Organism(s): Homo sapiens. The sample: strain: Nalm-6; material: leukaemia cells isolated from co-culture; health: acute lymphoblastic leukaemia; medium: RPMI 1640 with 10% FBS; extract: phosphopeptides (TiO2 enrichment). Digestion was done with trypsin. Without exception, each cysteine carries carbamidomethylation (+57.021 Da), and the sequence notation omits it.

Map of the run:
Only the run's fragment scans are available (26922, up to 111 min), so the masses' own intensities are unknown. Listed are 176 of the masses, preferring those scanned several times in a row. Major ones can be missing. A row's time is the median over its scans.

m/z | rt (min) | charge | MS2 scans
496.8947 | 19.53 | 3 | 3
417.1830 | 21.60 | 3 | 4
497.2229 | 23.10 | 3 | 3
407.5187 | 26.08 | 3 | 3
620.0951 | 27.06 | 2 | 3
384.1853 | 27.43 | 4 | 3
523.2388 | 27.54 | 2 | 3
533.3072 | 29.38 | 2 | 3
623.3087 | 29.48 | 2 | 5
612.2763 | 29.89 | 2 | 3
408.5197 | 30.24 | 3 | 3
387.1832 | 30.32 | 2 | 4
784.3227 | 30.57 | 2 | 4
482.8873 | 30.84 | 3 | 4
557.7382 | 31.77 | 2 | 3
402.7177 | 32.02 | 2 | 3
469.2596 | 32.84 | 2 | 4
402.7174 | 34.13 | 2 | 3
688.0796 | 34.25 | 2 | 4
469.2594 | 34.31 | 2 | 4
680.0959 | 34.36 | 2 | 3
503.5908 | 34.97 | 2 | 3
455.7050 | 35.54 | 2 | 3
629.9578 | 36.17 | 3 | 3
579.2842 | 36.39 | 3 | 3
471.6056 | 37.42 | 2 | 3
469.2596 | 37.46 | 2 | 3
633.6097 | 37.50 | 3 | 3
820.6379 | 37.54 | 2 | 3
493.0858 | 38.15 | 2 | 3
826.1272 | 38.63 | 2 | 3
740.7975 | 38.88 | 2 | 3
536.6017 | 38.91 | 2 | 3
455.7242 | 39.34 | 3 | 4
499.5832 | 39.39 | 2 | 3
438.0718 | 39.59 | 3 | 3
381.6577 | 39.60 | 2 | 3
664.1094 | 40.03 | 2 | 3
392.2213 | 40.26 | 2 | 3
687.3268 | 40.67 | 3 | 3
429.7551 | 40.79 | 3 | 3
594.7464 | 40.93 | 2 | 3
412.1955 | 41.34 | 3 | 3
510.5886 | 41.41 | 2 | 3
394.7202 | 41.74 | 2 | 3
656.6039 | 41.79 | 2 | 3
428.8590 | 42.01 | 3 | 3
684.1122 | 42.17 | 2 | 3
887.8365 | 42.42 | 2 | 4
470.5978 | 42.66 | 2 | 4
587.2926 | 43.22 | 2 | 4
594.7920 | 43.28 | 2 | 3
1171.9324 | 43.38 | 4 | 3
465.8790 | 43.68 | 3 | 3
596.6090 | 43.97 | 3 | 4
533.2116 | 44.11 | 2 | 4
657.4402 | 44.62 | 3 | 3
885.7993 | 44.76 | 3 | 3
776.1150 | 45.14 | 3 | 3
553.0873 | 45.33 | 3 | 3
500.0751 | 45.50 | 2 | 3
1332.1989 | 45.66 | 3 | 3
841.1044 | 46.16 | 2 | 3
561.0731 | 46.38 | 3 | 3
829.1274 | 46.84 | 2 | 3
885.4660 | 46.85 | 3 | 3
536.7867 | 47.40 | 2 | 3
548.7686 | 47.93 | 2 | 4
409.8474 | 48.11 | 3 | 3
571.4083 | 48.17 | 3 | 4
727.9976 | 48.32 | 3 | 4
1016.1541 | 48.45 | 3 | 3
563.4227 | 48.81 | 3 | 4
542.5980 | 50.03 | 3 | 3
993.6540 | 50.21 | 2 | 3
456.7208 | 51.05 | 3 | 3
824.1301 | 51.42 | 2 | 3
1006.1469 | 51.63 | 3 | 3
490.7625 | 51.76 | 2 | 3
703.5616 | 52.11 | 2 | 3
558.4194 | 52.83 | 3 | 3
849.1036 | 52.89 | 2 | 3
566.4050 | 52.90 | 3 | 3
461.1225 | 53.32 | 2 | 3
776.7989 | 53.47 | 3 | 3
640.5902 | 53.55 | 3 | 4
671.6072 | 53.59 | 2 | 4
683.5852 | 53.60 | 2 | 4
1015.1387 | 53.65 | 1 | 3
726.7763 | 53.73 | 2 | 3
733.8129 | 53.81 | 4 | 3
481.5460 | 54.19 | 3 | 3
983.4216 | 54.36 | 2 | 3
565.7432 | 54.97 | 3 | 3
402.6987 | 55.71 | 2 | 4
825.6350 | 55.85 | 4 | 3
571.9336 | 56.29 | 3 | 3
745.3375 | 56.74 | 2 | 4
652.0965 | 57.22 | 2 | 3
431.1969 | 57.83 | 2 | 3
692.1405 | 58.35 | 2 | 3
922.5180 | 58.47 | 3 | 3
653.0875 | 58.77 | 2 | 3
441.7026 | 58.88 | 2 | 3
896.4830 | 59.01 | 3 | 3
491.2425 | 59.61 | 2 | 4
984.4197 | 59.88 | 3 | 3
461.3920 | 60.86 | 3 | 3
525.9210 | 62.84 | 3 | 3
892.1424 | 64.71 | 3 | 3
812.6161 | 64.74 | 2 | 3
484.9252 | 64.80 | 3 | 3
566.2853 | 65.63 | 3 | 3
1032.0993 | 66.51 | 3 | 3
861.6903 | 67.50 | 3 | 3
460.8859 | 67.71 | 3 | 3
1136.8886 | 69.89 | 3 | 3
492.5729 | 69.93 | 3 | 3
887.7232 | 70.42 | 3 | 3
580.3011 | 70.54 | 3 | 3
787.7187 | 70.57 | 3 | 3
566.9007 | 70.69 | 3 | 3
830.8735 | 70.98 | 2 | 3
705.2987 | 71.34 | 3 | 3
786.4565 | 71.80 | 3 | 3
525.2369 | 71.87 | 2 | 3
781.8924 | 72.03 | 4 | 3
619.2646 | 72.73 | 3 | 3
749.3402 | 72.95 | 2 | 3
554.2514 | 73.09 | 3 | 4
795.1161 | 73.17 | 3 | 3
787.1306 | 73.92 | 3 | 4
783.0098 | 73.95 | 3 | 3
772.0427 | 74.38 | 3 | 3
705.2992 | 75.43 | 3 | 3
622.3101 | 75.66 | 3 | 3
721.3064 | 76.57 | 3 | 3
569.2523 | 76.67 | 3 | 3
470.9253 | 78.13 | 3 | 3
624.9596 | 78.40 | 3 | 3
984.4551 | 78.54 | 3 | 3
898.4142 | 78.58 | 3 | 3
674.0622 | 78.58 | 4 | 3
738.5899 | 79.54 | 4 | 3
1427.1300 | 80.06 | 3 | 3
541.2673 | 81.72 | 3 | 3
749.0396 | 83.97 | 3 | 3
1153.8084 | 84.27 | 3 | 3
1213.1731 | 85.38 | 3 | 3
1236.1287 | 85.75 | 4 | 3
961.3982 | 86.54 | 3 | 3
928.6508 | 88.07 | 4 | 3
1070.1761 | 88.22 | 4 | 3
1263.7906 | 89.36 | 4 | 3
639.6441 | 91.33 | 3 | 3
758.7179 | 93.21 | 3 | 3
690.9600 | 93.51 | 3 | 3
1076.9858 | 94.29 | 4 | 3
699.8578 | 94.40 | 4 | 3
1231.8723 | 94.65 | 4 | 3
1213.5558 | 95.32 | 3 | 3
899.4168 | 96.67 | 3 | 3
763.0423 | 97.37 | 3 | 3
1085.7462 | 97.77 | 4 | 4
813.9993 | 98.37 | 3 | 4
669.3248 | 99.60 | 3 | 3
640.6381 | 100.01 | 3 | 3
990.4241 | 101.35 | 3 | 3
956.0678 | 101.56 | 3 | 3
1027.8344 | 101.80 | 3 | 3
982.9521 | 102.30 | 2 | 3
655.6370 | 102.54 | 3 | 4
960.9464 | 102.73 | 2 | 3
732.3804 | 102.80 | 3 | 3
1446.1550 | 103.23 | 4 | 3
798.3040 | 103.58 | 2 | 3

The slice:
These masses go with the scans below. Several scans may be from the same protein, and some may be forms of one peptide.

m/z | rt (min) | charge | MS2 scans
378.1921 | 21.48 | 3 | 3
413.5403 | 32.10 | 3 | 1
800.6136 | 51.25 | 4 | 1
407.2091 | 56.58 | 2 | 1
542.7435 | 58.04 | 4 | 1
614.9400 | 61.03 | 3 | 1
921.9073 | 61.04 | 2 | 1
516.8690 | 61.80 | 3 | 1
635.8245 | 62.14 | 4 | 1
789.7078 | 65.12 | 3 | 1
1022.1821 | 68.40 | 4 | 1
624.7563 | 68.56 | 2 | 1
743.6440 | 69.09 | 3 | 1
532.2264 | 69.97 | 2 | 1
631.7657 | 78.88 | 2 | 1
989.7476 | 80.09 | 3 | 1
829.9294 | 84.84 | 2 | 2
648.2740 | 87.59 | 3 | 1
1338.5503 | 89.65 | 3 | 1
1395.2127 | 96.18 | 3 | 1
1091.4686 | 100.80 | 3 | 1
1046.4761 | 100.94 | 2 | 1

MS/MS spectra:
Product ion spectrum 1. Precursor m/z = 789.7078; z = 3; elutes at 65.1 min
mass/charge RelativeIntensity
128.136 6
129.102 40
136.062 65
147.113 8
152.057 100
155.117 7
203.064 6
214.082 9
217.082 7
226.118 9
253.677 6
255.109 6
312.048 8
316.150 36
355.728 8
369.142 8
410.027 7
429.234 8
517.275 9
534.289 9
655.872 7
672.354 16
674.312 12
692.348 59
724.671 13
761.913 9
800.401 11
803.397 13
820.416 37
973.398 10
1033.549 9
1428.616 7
Rank 1: SDILKDPPS(ph)EANSIQSANATTK
Probability correct: 55%
Also possible: SDILKDPPSEANS(ph)IQSANATTK (prob. 35%)
Source protein: RING1 and YY1-binding protein (RYBP, Q8N488)
Annotation for the first candidate:
| m/z | ion |
|---|---|
| 129.102 | y1-18 |
| 147.113 | y1 |
| 203.064 | b2 |
| 316.150 | b3 |
| 429.234 | b4 |
| 534.289 | y5 |
| 672.354 | b6 |
| 692.348 | y7 |
| 803.397 | y8-17 |
| 820.416 | y8 |

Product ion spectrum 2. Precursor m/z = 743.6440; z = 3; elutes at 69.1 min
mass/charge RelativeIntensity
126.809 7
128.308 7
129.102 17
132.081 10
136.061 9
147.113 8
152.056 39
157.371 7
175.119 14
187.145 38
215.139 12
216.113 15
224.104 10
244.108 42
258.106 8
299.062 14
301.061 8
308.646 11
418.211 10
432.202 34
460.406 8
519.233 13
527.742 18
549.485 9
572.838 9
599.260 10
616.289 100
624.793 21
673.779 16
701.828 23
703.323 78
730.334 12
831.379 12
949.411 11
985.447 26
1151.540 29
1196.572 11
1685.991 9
Rank 1: GWGQQDGPGPPS(ph)PGQSPSPCR
Probability correct: 99%
Source protein: Capping protein, Arp2/3 and myosin-I linker protein 2 (CARMIL2, Q6F5E8)
Annotation:
| m/z | ion |
|---|---|
| 175.119 | y1 |
| 216.113 | a2 |
| 244.108 | b2 |
| 308.646 | y5^2 |
| 432.202 | y3 |
| 519.233 | y4 |
| 527.742 | y10-98^2 |
| 599.260 | y5-17 |
| 616.289 | y5 |
| 624.793 | y12-98^2 |
| 673.779 | y12^2 |
| 701.828 | y14-98^2 |
| 703.323 | y6 |
| 730.334 | y15-98^2 |
| 831.379 | y7 |
| 985.447 | y9 |
| 1151.540 | y11-98 |

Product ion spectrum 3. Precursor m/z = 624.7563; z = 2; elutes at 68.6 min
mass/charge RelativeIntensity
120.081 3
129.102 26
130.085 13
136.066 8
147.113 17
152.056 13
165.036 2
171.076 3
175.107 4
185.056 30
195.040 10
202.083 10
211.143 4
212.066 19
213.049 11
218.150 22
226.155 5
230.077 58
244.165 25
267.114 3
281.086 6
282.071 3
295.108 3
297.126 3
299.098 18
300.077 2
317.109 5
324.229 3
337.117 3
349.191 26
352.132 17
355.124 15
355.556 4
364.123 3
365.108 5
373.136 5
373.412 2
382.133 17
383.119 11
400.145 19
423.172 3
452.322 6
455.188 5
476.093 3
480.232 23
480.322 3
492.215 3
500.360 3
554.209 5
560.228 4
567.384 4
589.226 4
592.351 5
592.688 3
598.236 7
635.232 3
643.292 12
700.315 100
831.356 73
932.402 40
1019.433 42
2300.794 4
Rank 1: DNSTMGYMMAK
Probability correct: 99%
Source protein: Heat shock protein HSP 90-beta (HSP90AB1, P08238) (or a close relative)
Annotation:
| m/z | ion |
|---|---|
| 129.102 | y1-18 |
| 130.085 | y1-17 |
| 147.113 | y1 |
| 202.083 | a2 |
| 212.066 | b2-18 |
| 213.049 | b2-17 |
| 218.150 | y2 |
| 230.077 | b2 |
| 299.098 | b3-18 |
| 317.109 | b3 |
| 349.191 | y3 |
| 352.132 | internal MGY |
| 400.145 | b4-18 |
| 480.232 | y4 |
| 643.292 | y5 |
| 700.315 | y6 |
| 831.356 | y7 |
| 932.402 | y8 |
| 1019.433 | y9 |

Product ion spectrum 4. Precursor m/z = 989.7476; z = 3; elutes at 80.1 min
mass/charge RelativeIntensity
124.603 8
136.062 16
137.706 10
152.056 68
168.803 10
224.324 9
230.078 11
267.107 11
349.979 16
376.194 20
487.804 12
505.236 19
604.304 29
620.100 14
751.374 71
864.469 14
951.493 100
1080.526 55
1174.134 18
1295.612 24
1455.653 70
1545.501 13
Rank 1: DNSS(ph)IDKEDNQSVCSQESLFVENSR
Probability correct: 40%
Also possible: DNS(ph)SIDKEDNQSVCSQESLFVENSR (prob. 40%); DNSSIDKEDNQS(ph)VCSQESLFVENSR (prob. 5%)
Source protein: Isoform 3 of cAMP-regulated phosphoprotein 21 (ARPP21, Q9UBL0-3)
Annotation for the first candidate:
| m/z | ion |
|---|---|
| 230.078 | b2 |
| 376.194 | y3 |
| 505.236 | y4 |
| 604.304 | y5 |
| 751.374 | y6 |
| 951.493 | y8 |
| 1080.526 | y9 |
| 1295.612 | y11 |
| 1455.653 | y12 |

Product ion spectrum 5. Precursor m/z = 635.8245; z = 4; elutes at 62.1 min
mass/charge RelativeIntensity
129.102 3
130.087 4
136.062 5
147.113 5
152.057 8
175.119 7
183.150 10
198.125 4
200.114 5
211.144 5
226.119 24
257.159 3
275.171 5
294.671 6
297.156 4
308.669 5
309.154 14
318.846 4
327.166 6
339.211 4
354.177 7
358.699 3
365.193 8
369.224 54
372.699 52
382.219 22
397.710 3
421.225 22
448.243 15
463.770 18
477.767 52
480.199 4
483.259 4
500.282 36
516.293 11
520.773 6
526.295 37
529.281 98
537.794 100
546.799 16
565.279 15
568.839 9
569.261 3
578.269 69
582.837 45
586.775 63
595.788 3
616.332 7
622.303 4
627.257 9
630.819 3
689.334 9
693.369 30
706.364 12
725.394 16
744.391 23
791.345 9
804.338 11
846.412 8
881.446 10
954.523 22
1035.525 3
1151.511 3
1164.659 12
Rank 1: RPGHPAQPLPLPQTASS(ph)PQPQQK
Probability correct: 85%
Also possible: RPGHPAQPLPLPQTAS(ph)SPQPQQK (prob. 10%)
Source protein: PH domain leucine-rich repeat-containing protein phosphatase 1 (PHLPP1, O60346)
Annotation for the first candidate:
| m/z | ion |
|---|---|
| 129.102 | y1-18 |
| 130.087 | y1-17 |
| 147.113 | y1 |
| 257.159 | y2-18 |
| 275.171 | y2 |
| 297.156 | internal PAQ |
| 308.669 | b6^2 |
| 309.154 | internal PQT-18 |
| 318.846 | b9^3 |
| 327.166 | internal PQT |
| 354.177 | internal QPQ |
| 372.699 | b7^2 |
| 397.710 | y7-98^2 |
| 421.225 | b8^2 |
| 448.243 | b4 |
| 477.767 | b9^2 |
| 483.259 | y4-17 |
| 500.282 | y4 |
| 526.295 | b10^2 |
| 582.837 | b11^2 |
| 616.332 | b6 |
| 725.394 | y6 |
| 744.391 | b7 |
| 881.446 | y8-98 |
| 954.523 | b9 |
| 1151.511 | y10 |
| 1164.659 | b11 |

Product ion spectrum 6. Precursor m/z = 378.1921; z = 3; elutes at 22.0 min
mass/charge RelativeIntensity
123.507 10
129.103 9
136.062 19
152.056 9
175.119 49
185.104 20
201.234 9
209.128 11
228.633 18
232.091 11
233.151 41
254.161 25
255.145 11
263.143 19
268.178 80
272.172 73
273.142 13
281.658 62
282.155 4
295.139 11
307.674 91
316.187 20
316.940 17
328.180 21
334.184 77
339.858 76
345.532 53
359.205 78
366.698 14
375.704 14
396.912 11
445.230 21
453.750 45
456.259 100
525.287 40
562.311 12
Rank 1: KRPQS(ph)PSPR
Probability correct: 99%
Source protein: Protein SCAF11 (SCAF11, Q99590)
Annotation:
| m/z | ion |
|---|---|
| 175.119 | y1 |
| 228.633 | y4^2 |
| 254.161 | y2-18 |
| 255.145 | y2-17 |
| 263.143 | y5-98^2 |
| 268.178 | b2-17 |
| 272.172 | y2 |
| 345.532 | precursor-98^3 |
| 359.205 | y3 |
| 375.704 | y7-98^2 |
| 453.750 | y8-98^2 |
| 456.259 | y4 |

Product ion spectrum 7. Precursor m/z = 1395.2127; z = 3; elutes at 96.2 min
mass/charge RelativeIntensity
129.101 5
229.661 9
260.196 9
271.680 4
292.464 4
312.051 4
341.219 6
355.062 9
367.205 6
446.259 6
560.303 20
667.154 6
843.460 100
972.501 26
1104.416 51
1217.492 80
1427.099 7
Rank 1: HFSEDNNEMIPMECDSFCSDQNES(ph)EVEPSVNADLK
Probability correct: 20%
Also possible: HFSEDNNEMIPMECDS(ph)FCSDQNESEVEPSVNADLK (prob. 20%); HFSEDNNEMIPMECDSFCS(ph)DQNESEVEPSVNADLK (prob. 20%); something unlisted (prob. 40%)
Source protein: Protein SCAF11 (SCAF11, Q99590), if the peptide is right
Annotation for the first candidate:
| m/z | ion |
|---|---|
| 129.101 | y1-18 |
| 260.196 | y2 |
| 446.259 | y4 |
| 560.303 | y5 |
| 843.460 | y8 |
| 972.501 | y9 |
| 1104.416 | b9 |
| 1217.492 | b10 |

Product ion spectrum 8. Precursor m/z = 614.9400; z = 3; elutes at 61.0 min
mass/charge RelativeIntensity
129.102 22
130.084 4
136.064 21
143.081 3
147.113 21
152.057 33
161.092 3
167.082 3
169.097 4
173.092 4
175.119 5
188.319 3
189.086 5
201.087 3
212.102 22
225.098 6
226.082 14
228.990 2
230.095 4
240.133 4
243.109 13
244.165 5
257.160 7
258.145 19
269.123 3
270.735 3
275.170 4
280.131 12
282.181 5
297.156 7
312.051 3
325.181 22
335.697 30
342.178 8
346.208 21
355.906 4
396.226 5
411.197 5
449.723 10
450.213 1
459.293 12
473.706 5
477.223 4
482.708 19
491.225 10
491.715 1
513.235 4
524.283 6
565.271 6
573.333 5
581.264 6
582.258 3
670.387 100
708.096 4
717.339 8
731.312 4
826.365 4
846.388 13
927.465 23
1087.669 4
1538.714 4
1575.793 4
Rank 1: QNVSTSNSGS(ph)MPNLAQK
Probability correct: 50%
Also possible: QNVSTSNS(ph)GSMPNLAQK (prob. 25%); QNVSTS(ph)NSGSMPNLAQK (prob. 15%); QNVS(ph)TSNSGSMPNLAQK (prob. 5%)
Source protein: FERM domain-containing protein 4B (FRMD4B, Q9Y2L6)
Annotation for the first candidate:
| m/z | ion |
|---|---|
| 129.102 | y1-18 |
| 147.113 | y1 |
| 161.092 | internal ST-28 |
| 189.086 | internal ST |
| 212.102 | internal PN |
| 225.098 | b2-18 |
| 226.082 | b2-17 |
| 243.109 | b2 |
| 257.160 | y2-18 |
| 258.145 | y2-17 |
| 275.170 | y2 |
| 335.697 | y6^2 |
| 342.178 | b3 |
| 346.208 | y3 |
| 396.226 | internal PNLA |
| 411.197 | b4-18 |
| 459.293 | y4 |
| 513.235 | y9^2 |
| 524.283 | internal PNLAQ |
| 573.333 | y5 |
| 670.387 | y6 |
| 927.465 | y9-98 |

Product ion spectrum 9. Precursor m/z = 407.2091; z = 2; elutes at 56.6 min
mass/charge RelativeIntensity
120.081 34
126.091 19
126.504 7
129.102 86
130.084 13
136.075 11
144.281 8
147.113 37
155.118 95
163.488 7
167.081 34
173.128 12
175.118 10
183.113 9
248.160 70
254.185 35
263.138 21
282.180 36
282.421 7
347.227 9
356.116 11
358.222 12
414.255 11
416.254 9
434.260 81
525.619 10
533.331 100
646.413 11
Rank 1: S(ph)LVSVTK
Probability correct: 99%
Source protein: Heat shock protein HSP 90-beta (HSP90AB1, P08238) (or a close relative)
Annotation:
| m/z | ion |
|---|---|
| 129.102 | y1-18 |
| 130.084 | y1-17 |
| 147.113 | y1 |
| 183.113 | b2-98 |
| 248.160 | y2 |
| 282.180 | b3-98 |
| 347.227 | y3 |
| 358.222 | precursor-98^2 |
| 416.254 | y4-18 |
| 434.260 | y4 |
| 533.331 | y5 |
| 646.413 | y6 |

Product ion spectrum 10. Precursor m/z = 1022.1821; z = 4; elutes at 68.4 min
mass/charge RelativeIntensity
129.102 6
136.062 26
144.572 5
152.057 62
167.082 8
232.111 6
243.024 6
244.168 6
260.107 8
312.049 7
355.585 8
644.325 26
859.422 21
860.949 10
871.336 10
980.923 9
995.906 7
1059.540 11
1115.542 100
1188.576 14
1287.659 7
Rank 1: QMNENS(ph)VTHCSENNMPSSDLADEKVETVSQPSESPK
Probability correct: 25%
Also possible: QMNENSVTHCS(ph)ENNMPSSDLADEKVETVSQPSESPK (prob. 25%); QMNENSVT(ph)HCSENNMPSSDLADEKVETVSQPSESPK (prob. 10%); something unlisted (prob. 40%)
Source protein: Protein SCAF11 (SCAF11, Q99590), if the peptide is right
Annotation for the first candidate:
| m/z | ion |
|---|---|
| 129.102 | y1-18 |
| 232.111 | a2 |
| 244.168 | y2 |
| 260.107 | b2 |
| 644.325 | y6 |
| 859.422 | y8 |
| 1059.540 | y10 |
| 1115.542 | y21^2 |
| 1188.576 | y11 |
| 1287.659 | y12 |

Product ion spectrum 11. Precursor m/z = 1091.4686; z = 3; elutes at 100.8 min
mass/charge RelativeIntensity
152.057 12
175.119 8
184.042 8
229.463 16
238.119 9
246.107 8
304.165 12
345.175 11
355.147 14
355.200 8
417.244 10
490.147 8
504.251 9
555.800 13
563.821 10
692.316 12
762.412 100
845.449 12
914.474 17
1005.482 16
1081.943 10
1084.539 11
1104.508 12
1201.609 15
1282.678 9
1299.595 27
Rank 1: VSGTLDT(ph)PEKTVDSQGPT(ph)PVCT(ph)PTFLER
Probability correct: 25%
Also possible: VSGTLDT(ph)PEKTVDS(ph)QGPTPVCT(ph)PTFLER (prob. 20%); VSGTLDTPEKTVDS(ph)QGPT(ph)PVCT(ph)PTFLER (prob. 10%); VSGTLDT(ph)PEKT(ph)VDSQGPTPVCT(ph)PTFLER (prob. 10%); something unlisted (prob. 35%)
Source protein: MKI67 FHA domain-interacting nucleolar phosphoprotein (NIFK, Q9BYG3), if the peptide is right
Annotation for the first candidate:
| m/z | ion |
|---|---|
| 175.119 | y1 |
| 246.107 | internal SGT |
| 304.165 | y2 |
| 345.175 | b4 |
| 417.244 | y3 |
| 762.412 | y6 |
| 845.449 | y7-98 |
| 1005.482 | y8-98 |
| 1201.609 | y10-98 |
| 1299.595 | y10 |

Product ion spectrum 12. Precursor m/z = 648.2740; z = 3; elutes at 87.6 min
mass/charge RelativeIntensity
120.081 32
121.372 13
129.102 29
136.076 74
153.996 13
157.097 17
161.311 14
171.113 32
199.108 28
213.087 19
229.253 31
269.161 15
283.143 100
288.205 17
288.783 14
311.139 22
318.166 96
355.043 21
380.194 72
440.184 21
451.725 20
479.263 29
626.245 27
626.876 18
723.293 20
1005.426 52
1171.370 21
Rank 1: YFEADPPGQVAAS(ph)PDPTT
Probability correct: 90%
Source protein: 5-hydroxymethyl-dUMP N-hydrolase (DNPH1, O43598)
Annotation:
| m/z | ion |
|---|---|
| 120.081 | immonium F |
| 136.076 | immonium Y |
| 171.113 | internal VA |
| 199.108 | internal PT |
| 213.087 | internal DP |
| 283.143 | a2 |
| 311.139 | b2 |
| 318.166 | y3 |
| 380.194 | internal PPGQ |
| 440.184 | b3 |
| 479.263 | internal PPGQV |
| 626.245 | b5 |
| 723.293 | b6 |
| 1005.426 | b9 |

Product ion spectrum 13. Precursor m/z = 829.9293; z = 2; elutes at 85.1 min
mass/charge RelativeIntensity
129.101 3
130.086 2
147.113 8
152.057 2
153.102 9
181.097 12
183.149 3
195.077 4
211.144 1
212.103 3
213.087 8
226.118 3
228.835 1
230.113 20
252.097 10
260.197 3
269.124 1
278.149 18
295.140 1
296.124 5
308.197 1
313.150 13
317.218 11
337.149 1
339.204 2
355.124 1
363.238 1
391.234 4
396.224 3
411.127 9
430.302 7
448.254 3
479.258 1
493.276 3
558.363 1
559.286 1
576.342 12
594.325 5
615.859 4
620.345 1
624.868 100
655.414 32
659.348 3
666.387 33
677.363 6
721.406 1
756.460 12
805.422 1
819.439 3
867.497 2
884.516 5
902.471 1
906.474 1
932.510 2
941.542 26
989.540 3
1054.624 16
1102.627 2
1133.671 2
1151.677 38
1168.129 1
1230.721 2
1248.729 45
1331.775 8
Rank 1: TQT(ph)PPLGQTPQLGLK
Probability correct: 99%
Source protein: Eukaryotic translation initiation factor 4 gamma 2 (EIF4G2, P78344)
Annotation:
| m/z | ion |
|---|---|
| 129.101 | y1-18 |
| 130.086 | y1-17 |
| 147.113 | y1 |
| 183.149 | internal PL-28 |
| 211.144 | internal PL |
| 212.103 | b2-18 |
| 213.087 | b2-17 |
| 226.118 | internal PQ |
| 230.113 | b2 |
| 260.197 | y2 |
| 308.197 | internal PPL |
| 313.150 | b3-98 |
| 317.218 | y3 |
| 339.204 | internal PQL |
| 396.224 | internal PLGQ |
| 411.127 | b3 |
| 430.302 | y4 |
| 493.276 | internal PPLGQ |
| 558.363 | y5 |
| 576.342 | y11^2 |
| 594.325 | internal PPLGQT |
| 615.859 | y12-18^2 |
| 620.345 | b6-98 |
| 624.868 | y12^2 |
| 655.414 | y6 |
| 666.387 | y13-98^2 |
| 677.363 | b7-98 |
| 756.460 | y7 |
| 805.422 | b8-98 |
| 867.497 | y8-17 |
| 884.516 | y8 |
| 906.474 | b9-98 |
| 941.542 | y9 |
| 1054.624 | y10 |
| 1133.671 | y11-18 |
| 1151.677 | y11 |
| 1230.721 | y12-18 |
| 1248.729 | y12 |
| 1331.775 | y13-98 |

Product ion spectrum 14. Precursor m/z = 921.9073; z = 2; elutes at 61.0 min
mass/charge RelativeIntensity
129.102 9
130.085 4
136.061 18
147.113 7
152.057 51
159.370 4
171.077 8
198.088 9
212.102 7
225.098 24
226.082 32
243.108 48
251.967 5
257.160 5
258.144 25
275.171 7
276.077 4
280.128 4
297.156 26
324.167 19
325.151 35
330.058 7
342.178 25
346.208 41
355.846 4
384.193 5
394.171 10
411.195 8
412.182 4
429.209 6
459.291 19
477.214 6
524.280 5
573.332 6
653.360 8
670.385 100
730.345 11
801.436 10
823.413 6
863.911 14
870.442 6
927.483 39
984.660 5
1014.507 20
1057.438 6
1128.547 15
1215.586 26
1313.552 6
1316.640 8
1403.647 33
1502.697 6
Rank 1: QNVSTSNSGS(ph)MPNLAQK
Probability correct: 90%
Also possible: QNVSTSNS(ph)GSMPNLAQK (prob. 10%)
Source protein: FERM domain-containing protein 4B (FRMD4B, Q9Y2L6)
Annotation for the first candidate:
| m/z | ion |
|---|---|
| 129.102 | y1-18 |
| 130.085 | y1-17 |
| 147.113 | y1 |
| 212.102 | internal PN |
| 225.098 | b2-18 |
| 226.082 | b2-17 |
| 243.108 | b2 |
| 257.160 | y2-18 |
| 258.144 | y2-17 |
| 275.171 | y2 |
| 324.167 | b3-18 |
| 325.151 | b3-17 |
| 342.178 | b3 |
| 346.208 | y3 |
| 411.195 | b4-18 |
| 412.182 | b4-17 |
| 429.209 | b4 |
| 459.291 | y4 |
| 524.280 | internal PNLAQ |
| 573.332 | y5 |
| 653.360 | y6-17 |
| 670.385 | y6 |
| 801.436 | y7 |
| 870.442 | y8-98 |
| 1014.507 | y10-98 |
| 1128.547 | y11-98 |
| 1215.586 | y12-98 |
| 1313.552 | y12 |
| 1403.647 | y14-98 |

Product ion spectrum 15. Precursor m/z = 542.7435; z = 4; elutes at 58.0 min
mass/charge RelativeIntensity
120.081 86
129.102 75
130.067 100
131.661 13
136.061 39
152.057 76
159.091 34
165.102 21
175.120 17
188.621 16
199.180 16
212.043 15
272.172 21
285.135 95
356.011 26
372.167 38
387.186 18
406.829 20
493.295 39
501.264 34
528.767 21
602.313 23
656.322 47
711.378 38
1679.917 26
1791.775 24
Rank 1: FHSPSTTWS(ph)PNKDTPQEK picked at isotope +1
Probability correct: 85%
Also possible: something unlisted (prob. 15%)
Source protein: Protein SCAF11 (SCAF11, Q99590)
Annotation:
| m/z | ion |
|---|---|
| 120.081 | immonium F |
| 129.102 | y1-18 |
| 130.067 | y2-17^2 |
| 159.091 | immonium W |
| 285.135 | b2 |
| 372.167 | b3 |
| 387.186 | y3-17 |
| 501.264 | y4 |
| 528.767 | y9^2 |
| 602.313 | y5 |
| 656.322 | y11-98^2 |

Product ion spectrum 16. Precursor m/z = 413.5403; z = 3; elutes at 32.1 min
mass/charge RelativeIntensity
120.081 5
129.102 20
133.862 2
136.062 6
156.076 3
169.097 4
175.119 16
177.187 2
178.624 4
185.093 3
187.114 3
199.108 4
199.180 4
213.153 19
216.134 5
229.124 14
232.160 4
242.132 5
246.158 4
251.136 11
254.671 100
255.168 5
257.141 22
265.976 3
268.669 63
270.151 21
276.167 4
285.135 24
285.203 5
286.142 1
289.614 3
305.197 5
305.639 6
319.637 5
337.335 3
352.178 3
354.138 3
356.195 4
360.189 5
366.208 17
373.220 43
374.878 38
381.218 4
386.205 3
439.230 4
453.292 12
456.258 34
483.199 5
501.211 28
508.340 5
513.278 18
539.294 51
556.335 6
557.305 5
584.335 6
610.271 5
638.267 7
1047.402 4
Rank 1: RKPAMTT(ph)PTR
Probability correct: 95%
Also possible: RKPAMT(ph)TPTR (prob. 5%)
Source protein: Protein SCAF11 (SCAF11, Q99590)
Annotation for the first candidate:
| m/z | ion |
|---|---|
| 175.119 | y1 |
| 187.114 | y3^2 |
| 276.167 | y2 |
| 285.203 | b2 |
| 356.195 | y3-17 |
| 373.220 | y3 |
| 453.292 | b4 |
| 456.258 | y4-98 |
| 556.335 | a5 |
| 557.305 | y5-98 |
| 584.335 | b5 |

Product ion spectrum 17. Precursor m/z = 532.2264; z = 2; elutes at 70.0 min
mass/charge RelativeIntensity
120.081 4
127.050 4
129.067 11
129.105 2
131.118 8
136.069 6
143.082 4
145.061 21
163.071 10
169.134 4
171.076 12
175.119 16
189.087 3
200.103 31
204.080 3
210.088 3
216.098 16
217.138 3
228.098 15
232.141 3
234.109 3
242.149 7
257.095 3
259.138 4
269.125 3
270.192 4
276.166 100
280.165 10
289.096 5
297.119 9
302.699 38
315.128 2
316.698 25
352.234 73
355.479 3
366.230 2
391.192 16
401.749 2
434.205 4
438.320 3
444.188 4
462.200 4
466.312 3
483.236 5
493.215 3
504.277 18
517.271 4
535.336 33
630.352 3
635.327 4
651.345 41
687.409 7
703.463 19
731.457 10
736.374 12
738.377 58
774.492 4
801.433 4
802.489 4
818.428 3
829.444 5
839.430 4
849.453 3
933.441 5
Rank 1: GS(ph)TSFLDTR
Probability correct: 85%
Also possible: GST(ph)SFLDTR (prob. 15%)
Source protein: Carabin (TBC1D10C, Q8IV04)
Annotation for the first candidate:
| m/z | ion |
|---|---|
| 120.081 | immonium F |
| 127.050 | b2-98 |
| 175.119 | y1 |
| 228.098 | b3-98 |
| 259.138 | y2-17 |
| 276.166 | y2 |
| 315.128 | b4-98 |
| 391.192 | y3 |
| 462.200 | b5-98 |
| 483.236 | precursor-98^2 |
| 504.277 | y4 |
| 651.345 | y5 |
| 738.377 | y6 |
| 839.430 | y7 |

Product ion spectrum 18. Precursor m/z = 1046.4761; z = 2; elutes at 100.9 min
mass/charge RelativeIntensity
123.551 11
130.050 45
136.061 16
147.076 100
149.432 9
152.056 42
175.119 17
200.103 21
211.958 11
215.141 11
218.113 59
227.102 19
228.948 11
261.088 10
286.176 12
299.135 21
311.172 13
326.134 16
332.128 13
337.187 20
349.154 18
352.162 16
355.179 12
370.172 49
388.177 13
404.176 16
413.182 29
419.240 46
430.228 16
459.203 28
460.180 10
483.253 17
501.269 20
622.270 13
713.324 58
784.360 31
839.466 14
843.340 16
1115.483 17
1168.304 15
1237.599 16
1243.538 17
Rank 1: ISQTAPEWTAQAMEAQMAQ
Probability correct: 90%
Source protein: COP9 signalosome complex subunit 4 (COPS4, Q9BT78)
Annotation:
| m/z | ion |
|---|---|
| 130.050 | y1-17 |
| 147.076 | y1 |
| 200.103 | y2-18 |
| 218.113 | y2 |
| 311.172 | b3-18 |
| 332.128 | y3-17 |
| 349.154 | y3 |
| 413.182 | internal PEW |
| 430.228 | b4 |
| 459.203 | y4-18 |
| 460.180 | y4-17 |
| 483.253 | b5-18 |
| 501.269 | b5 |
| 713.324 | internal PEWTAQ |

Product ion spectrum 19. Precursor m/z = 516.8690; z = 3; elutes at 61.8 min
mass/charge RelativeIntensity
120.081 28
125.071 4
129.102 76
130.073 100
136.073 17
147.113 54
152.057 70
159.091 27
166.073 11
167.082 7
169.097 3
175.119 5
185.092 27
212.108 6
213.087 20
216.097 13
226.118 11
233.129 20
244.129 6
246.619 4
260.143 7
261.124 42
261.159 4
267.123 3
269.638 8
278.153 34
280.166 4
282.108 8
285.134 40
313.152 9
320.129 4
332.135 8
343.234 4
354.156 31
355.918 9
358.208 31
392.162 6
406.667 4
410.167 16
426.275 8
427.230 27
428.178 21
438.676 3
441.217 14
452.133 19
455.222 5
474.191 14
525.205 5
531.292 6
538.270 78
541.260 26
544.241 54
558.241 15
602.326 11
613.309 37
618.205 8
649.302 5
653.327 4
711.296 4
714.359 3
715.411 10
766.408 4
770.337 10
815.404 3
Rank 1: FHS(ph)PSTTWS(ph)PNK
Probability correct: 98%
Source protein: Protein SCAF11 (SCAF11, Q99590)
Annotation:
| m/z | ion |
|---|---|
| 120.081 | immonium F |
| 129.102 | y1-18 |
| 147.113 | y1 |
| 159.091 | immonium W |
| 244.129 | y2-17 |
| 261.159 | y2 |
| 267.123 | b2-18 |
| 285.134 | b2 |
| 354.156 | b3-98 |
| 358.208 | y3 |
| 406.667 | y6^2 |
| 427.230 | y4-98 |
| 452.133 | b3 |
| 525.205 | y4 |
| 613.309 | y5-98 |
| 618.205 | b5-18 |
| 714.359 | y6-98 |
| 815.404 | y7-98 |

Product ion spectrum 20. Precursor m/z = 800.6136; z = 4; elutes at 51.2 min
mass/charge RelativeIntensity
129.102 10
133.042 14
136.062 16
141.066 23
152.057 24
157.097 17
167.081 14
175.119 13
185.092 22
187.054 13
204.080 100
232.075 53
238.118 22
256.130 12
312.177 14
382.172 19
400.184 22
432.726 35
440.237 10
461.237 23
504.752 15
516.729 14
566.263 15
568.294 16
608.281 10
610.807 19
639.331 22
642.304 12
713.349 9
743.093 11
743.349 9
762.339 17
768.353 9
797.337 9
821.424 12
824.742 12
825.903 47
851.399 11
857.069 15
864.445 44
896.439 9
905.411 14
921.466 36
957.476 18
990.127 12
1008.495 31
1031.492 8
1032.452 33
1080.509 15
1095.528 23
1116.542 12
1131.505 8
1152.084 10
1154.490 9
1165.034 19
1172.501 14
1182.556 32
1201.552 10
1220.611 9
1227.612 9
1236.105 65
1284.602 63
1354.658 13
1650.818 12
Rank 1: CAPSAGSPAAAVGRES(ph)PGAAATSSSGPQAQQHR
Probability correct: 98%
Source protein: 7SK snRNA methylphosphate capping enzyme (MEPCE, Q7L2J0)
Annotation:
| m/z | ion |
|---|---|
| 129.102 | internal VG-28 |
| 133.042 | a1 |
| 157.097 | internal VG |
| 167.081 | internal PS-18 |
| 175.119 | y1 |
| 185.092 | internal PS |
| 204.080 | a2 |
| 232.075 | b2 |
| 238.118 | internal APS-18 |
| 256.130 | internal APS |
| 312.177 | y2 |
| 400.184 | internal PSAGS |
| 432.726 | y7^2 |
| 440.237 | y3 |
| 461.237 | y8^2 |
| 504.752 | y9^2 |
| 568.294 | y4 |
| 639.331 | y5 |
| 642.304 | y12^2 |
| 713.349 | y14^2 |
| 825.903 | y17^2 |
| 857.069 | y26^3 |
| 864.445 | y7 |
| 921.466 | y8 |
| 990.127 | y31^3 |
| 1008.495 | y9 |
| 1031.492 | y21-98^2 |
| 1095.528 | y10 |
| 1116.542 | y23-98^2 |
| 1182.556 | y11 |
| 1236.105 | y26-98^2 |
| 1354.658 | y13 |

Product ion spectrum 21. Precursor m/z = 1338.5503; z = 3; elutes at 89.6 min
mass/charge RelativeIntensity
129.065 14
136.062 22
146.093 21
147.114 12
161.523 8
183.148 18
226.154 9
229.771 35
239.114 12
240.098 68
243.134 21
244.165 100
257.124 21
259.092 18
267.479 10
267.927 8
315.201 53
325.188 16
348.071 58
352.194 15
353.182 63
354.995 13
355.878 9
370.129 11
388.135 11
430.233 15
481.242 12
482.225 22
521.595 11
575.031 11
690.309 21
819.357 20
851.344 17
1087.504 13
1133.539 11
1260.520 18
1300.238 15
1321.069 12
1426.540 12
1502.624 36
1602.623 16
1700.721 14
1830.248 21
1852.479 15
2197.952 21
Rank 1: QQLEEEEENFSRPQIDENPLDDNS(ph)EEEMEDAPK
Probability correct: 80%
Also possible: QQLEEEEENFS(ph)RPQIDENPLDDNSEEEMEDAPK (prob. 5%)
Source protein: DnaJ homolog subfamily C member 21 (DNAJC21, Q5F1R6)
Annotation for the first candidate:
| m/z | ion |
|---|---|
| 147.114 | y1 |
| 226.154 | y2-18 |
| 239.114 | b2-18 |
| 240.098 | b2-17 |
| 243.134 | internal LE |
| 244.165 | y2 |
| 257.124 | b2 |
| 259.092 | internal EE |
| 315.201 | y3 |
| 325.188 | internal NPL |
| 352.194 | b3-18 |
| 353.182 | b3-17 |
| 388.135 | internal EEE |
| 430.233 | y4 |
| 481.242 | b4-18 |
| 482.225 | b4-17 |
| 690.309 | y6 |
| 819.357 | y7 |
| 1260.520 | y11-98 |
| 1502.624 | b12-17 |
| 1700.721 | y15-98 |
| 1830.248 | y31-98^2 |
| 2197.952 | b18-18 |

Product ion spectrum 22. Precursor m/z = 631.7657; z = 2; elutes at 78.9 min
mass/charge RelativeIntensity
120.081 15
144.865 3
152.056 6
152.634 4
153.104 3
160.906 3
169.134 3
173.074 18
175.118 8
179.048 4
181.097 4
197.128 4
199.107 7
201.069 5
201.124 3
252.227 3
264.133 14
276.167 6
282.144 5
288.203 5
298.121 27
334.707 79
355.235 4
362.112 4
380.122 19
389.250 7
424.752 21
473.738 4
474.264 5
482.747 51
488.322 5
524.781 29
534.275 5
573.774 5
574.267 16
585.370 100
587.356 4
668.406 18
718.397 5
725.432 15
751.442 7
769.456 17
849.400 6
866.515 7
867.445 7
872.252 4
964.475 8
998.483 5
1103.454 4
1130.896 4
Rank 1: S(ph)MPTT(ph)PVLTR
Probability correct: 98%
Source protein: FERM domain-containing protein 4B (FRMD4B, Q9Y2L6)
Annotation:
| m/z | ion |
|---|---|
| 169.134 | internal PV-28 |
| 175.118 | y1 |
| 181.097 | internal PT-18 |
| 197.128 | internal PV |
| 199.107 | internal PT |
| 201.069 | b2-98 |
| 276.167 | y2 |
| 298.121 | b3-98 |
| 334.707 | y6-98^2 |
| 362.112 | internal PTT(ph)-18 |
| 380.122 | internal PTT(ph) |
| 389.250 | y3 |
| 473.738 | y8-18^2 |
| 482.747 | y8^2 |
| 488.322 | y4 |
| 585.370 | y5 |
| 668.406 | y6-98 |
| 769.456 | y7-98 |
| 866.515 | y8-98 |
| 867.445 | y7 |
| 964.475 | y8 |

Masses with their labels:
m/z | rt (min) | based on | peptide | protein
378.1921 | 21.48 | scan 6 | KRPQS(ph)PSPR | SCAF11
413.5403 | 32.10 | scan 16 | RKPAMTT(ph)PTR (site uncertain) | SCAF11
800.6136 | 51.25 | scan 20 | CAPSAGSPAAAVGRES(ph)PGAAATSSSGPQAQQHR | MEPCE
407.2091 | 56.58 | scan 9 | S(ph)LVSVTK | HSP90AB1 (or a close relative)
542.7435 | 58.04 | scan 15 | FHSPSTTWS(ph)PNKDTPQEK picked at isotope +1 | SCAF11
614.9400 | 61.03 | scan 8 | QNVSTSNSGS(ph)MPNLAQK (site uncertain) | FRMD4B
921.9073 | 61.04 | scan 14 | QNVSTSNSGS(ph)MPNLAQK (site uncertain) | FRMD4B
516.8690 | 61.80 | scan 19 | FHS(ph)PSTTWS(ph)PNK | SCAF11
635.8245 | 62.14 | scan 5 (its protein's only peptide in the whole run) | RPGHPAQPLPLPQTASS(ph)PQPQQK (site uncertain) | PHLPP1 (rests on one peptide)
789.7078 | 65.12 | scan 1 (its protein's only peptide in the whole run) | SDILKDPPS(ph)EANSIQSANATTK (site uncertain) | RYBP (rests on one peptide)
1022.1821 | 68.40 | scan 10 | QMNENS(ph)VTHCSENNMPSSDLADEKVETVSQPSESPK (only a guess) | SCAF11, if the peptide is right
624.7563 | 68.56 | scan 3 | DNSTMGYMMAK | HSP90AB1 (or a close relative)
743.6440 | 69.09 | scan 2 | GWGQQDGPGPPS(ph)PGQSPSPCR | CARMIL2
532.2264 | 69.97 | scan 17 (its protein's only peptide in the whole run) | GS(ph)TSFLDTR (site uncertain) | TBC1D10C (rests on one peptide)
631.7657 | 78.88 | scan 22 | S(ph)MPTT(ph)PVLTR | FRMD4B
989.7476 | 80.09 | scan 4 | DNSS(ph)IDKEDNQSVCSQESLFVENSR (site uncertain) | ARPP21
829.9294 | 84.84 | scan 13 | TQT(ph)PPLGQTPQLGLK | EIF4G2
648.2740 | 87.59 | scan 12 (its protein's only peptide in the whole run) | YFEADPPGQVAAS(ph)PDPTT | DNPH1 (rests on one peptide)
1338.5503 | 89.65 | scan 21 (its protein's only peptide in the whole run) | QQLEEEEENFSRPQIDENPLDDNS(ph)EEEMEDAPK (site uncertain) | DNAJC21 (rests on one peptide)
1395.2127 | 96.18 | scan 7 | HFSEDNNEMIPMECDSFCSDQNES(ph)EVEPSVNADLK (only a guess) | SCAF11, if the peptide is right
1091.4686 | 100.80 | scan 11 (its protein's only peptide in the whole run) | VSGTLDT(ph)PEKTVDSQGPT(ph)PVCT(ph)PTFLER (only a guess) | NIFK, if the peptide is right (rests on one peptide)
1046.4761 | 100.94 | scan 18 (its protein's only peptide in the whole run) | ISQTAPEWTAQAMEAQMAQ | COPS4 (rests on one peptide)

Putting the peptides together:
- Scans 3 and 9: 2 peptides of Heat shock protein HSP 90-beta (HSP90AB1, P08238). These scans cover residues 532-538 and 613-623 of its 724 residues. Each could also come from a close relative.
- Scans 6, 15, 16 and 19: 4 peptides of Protein SCAF11 (SCAF11, Q99590). These scans cover residues 312-321 and 794-820 of its 1463 residues. Scans 7 and 10 may belong here too.
- Scans 8, 14 and 22: 2 peptides of FERM domain-containing protein 4B (FRMD4B, Q9Y2L6). These scans cover residues 662-671 and 769-785 of its 1034 residues.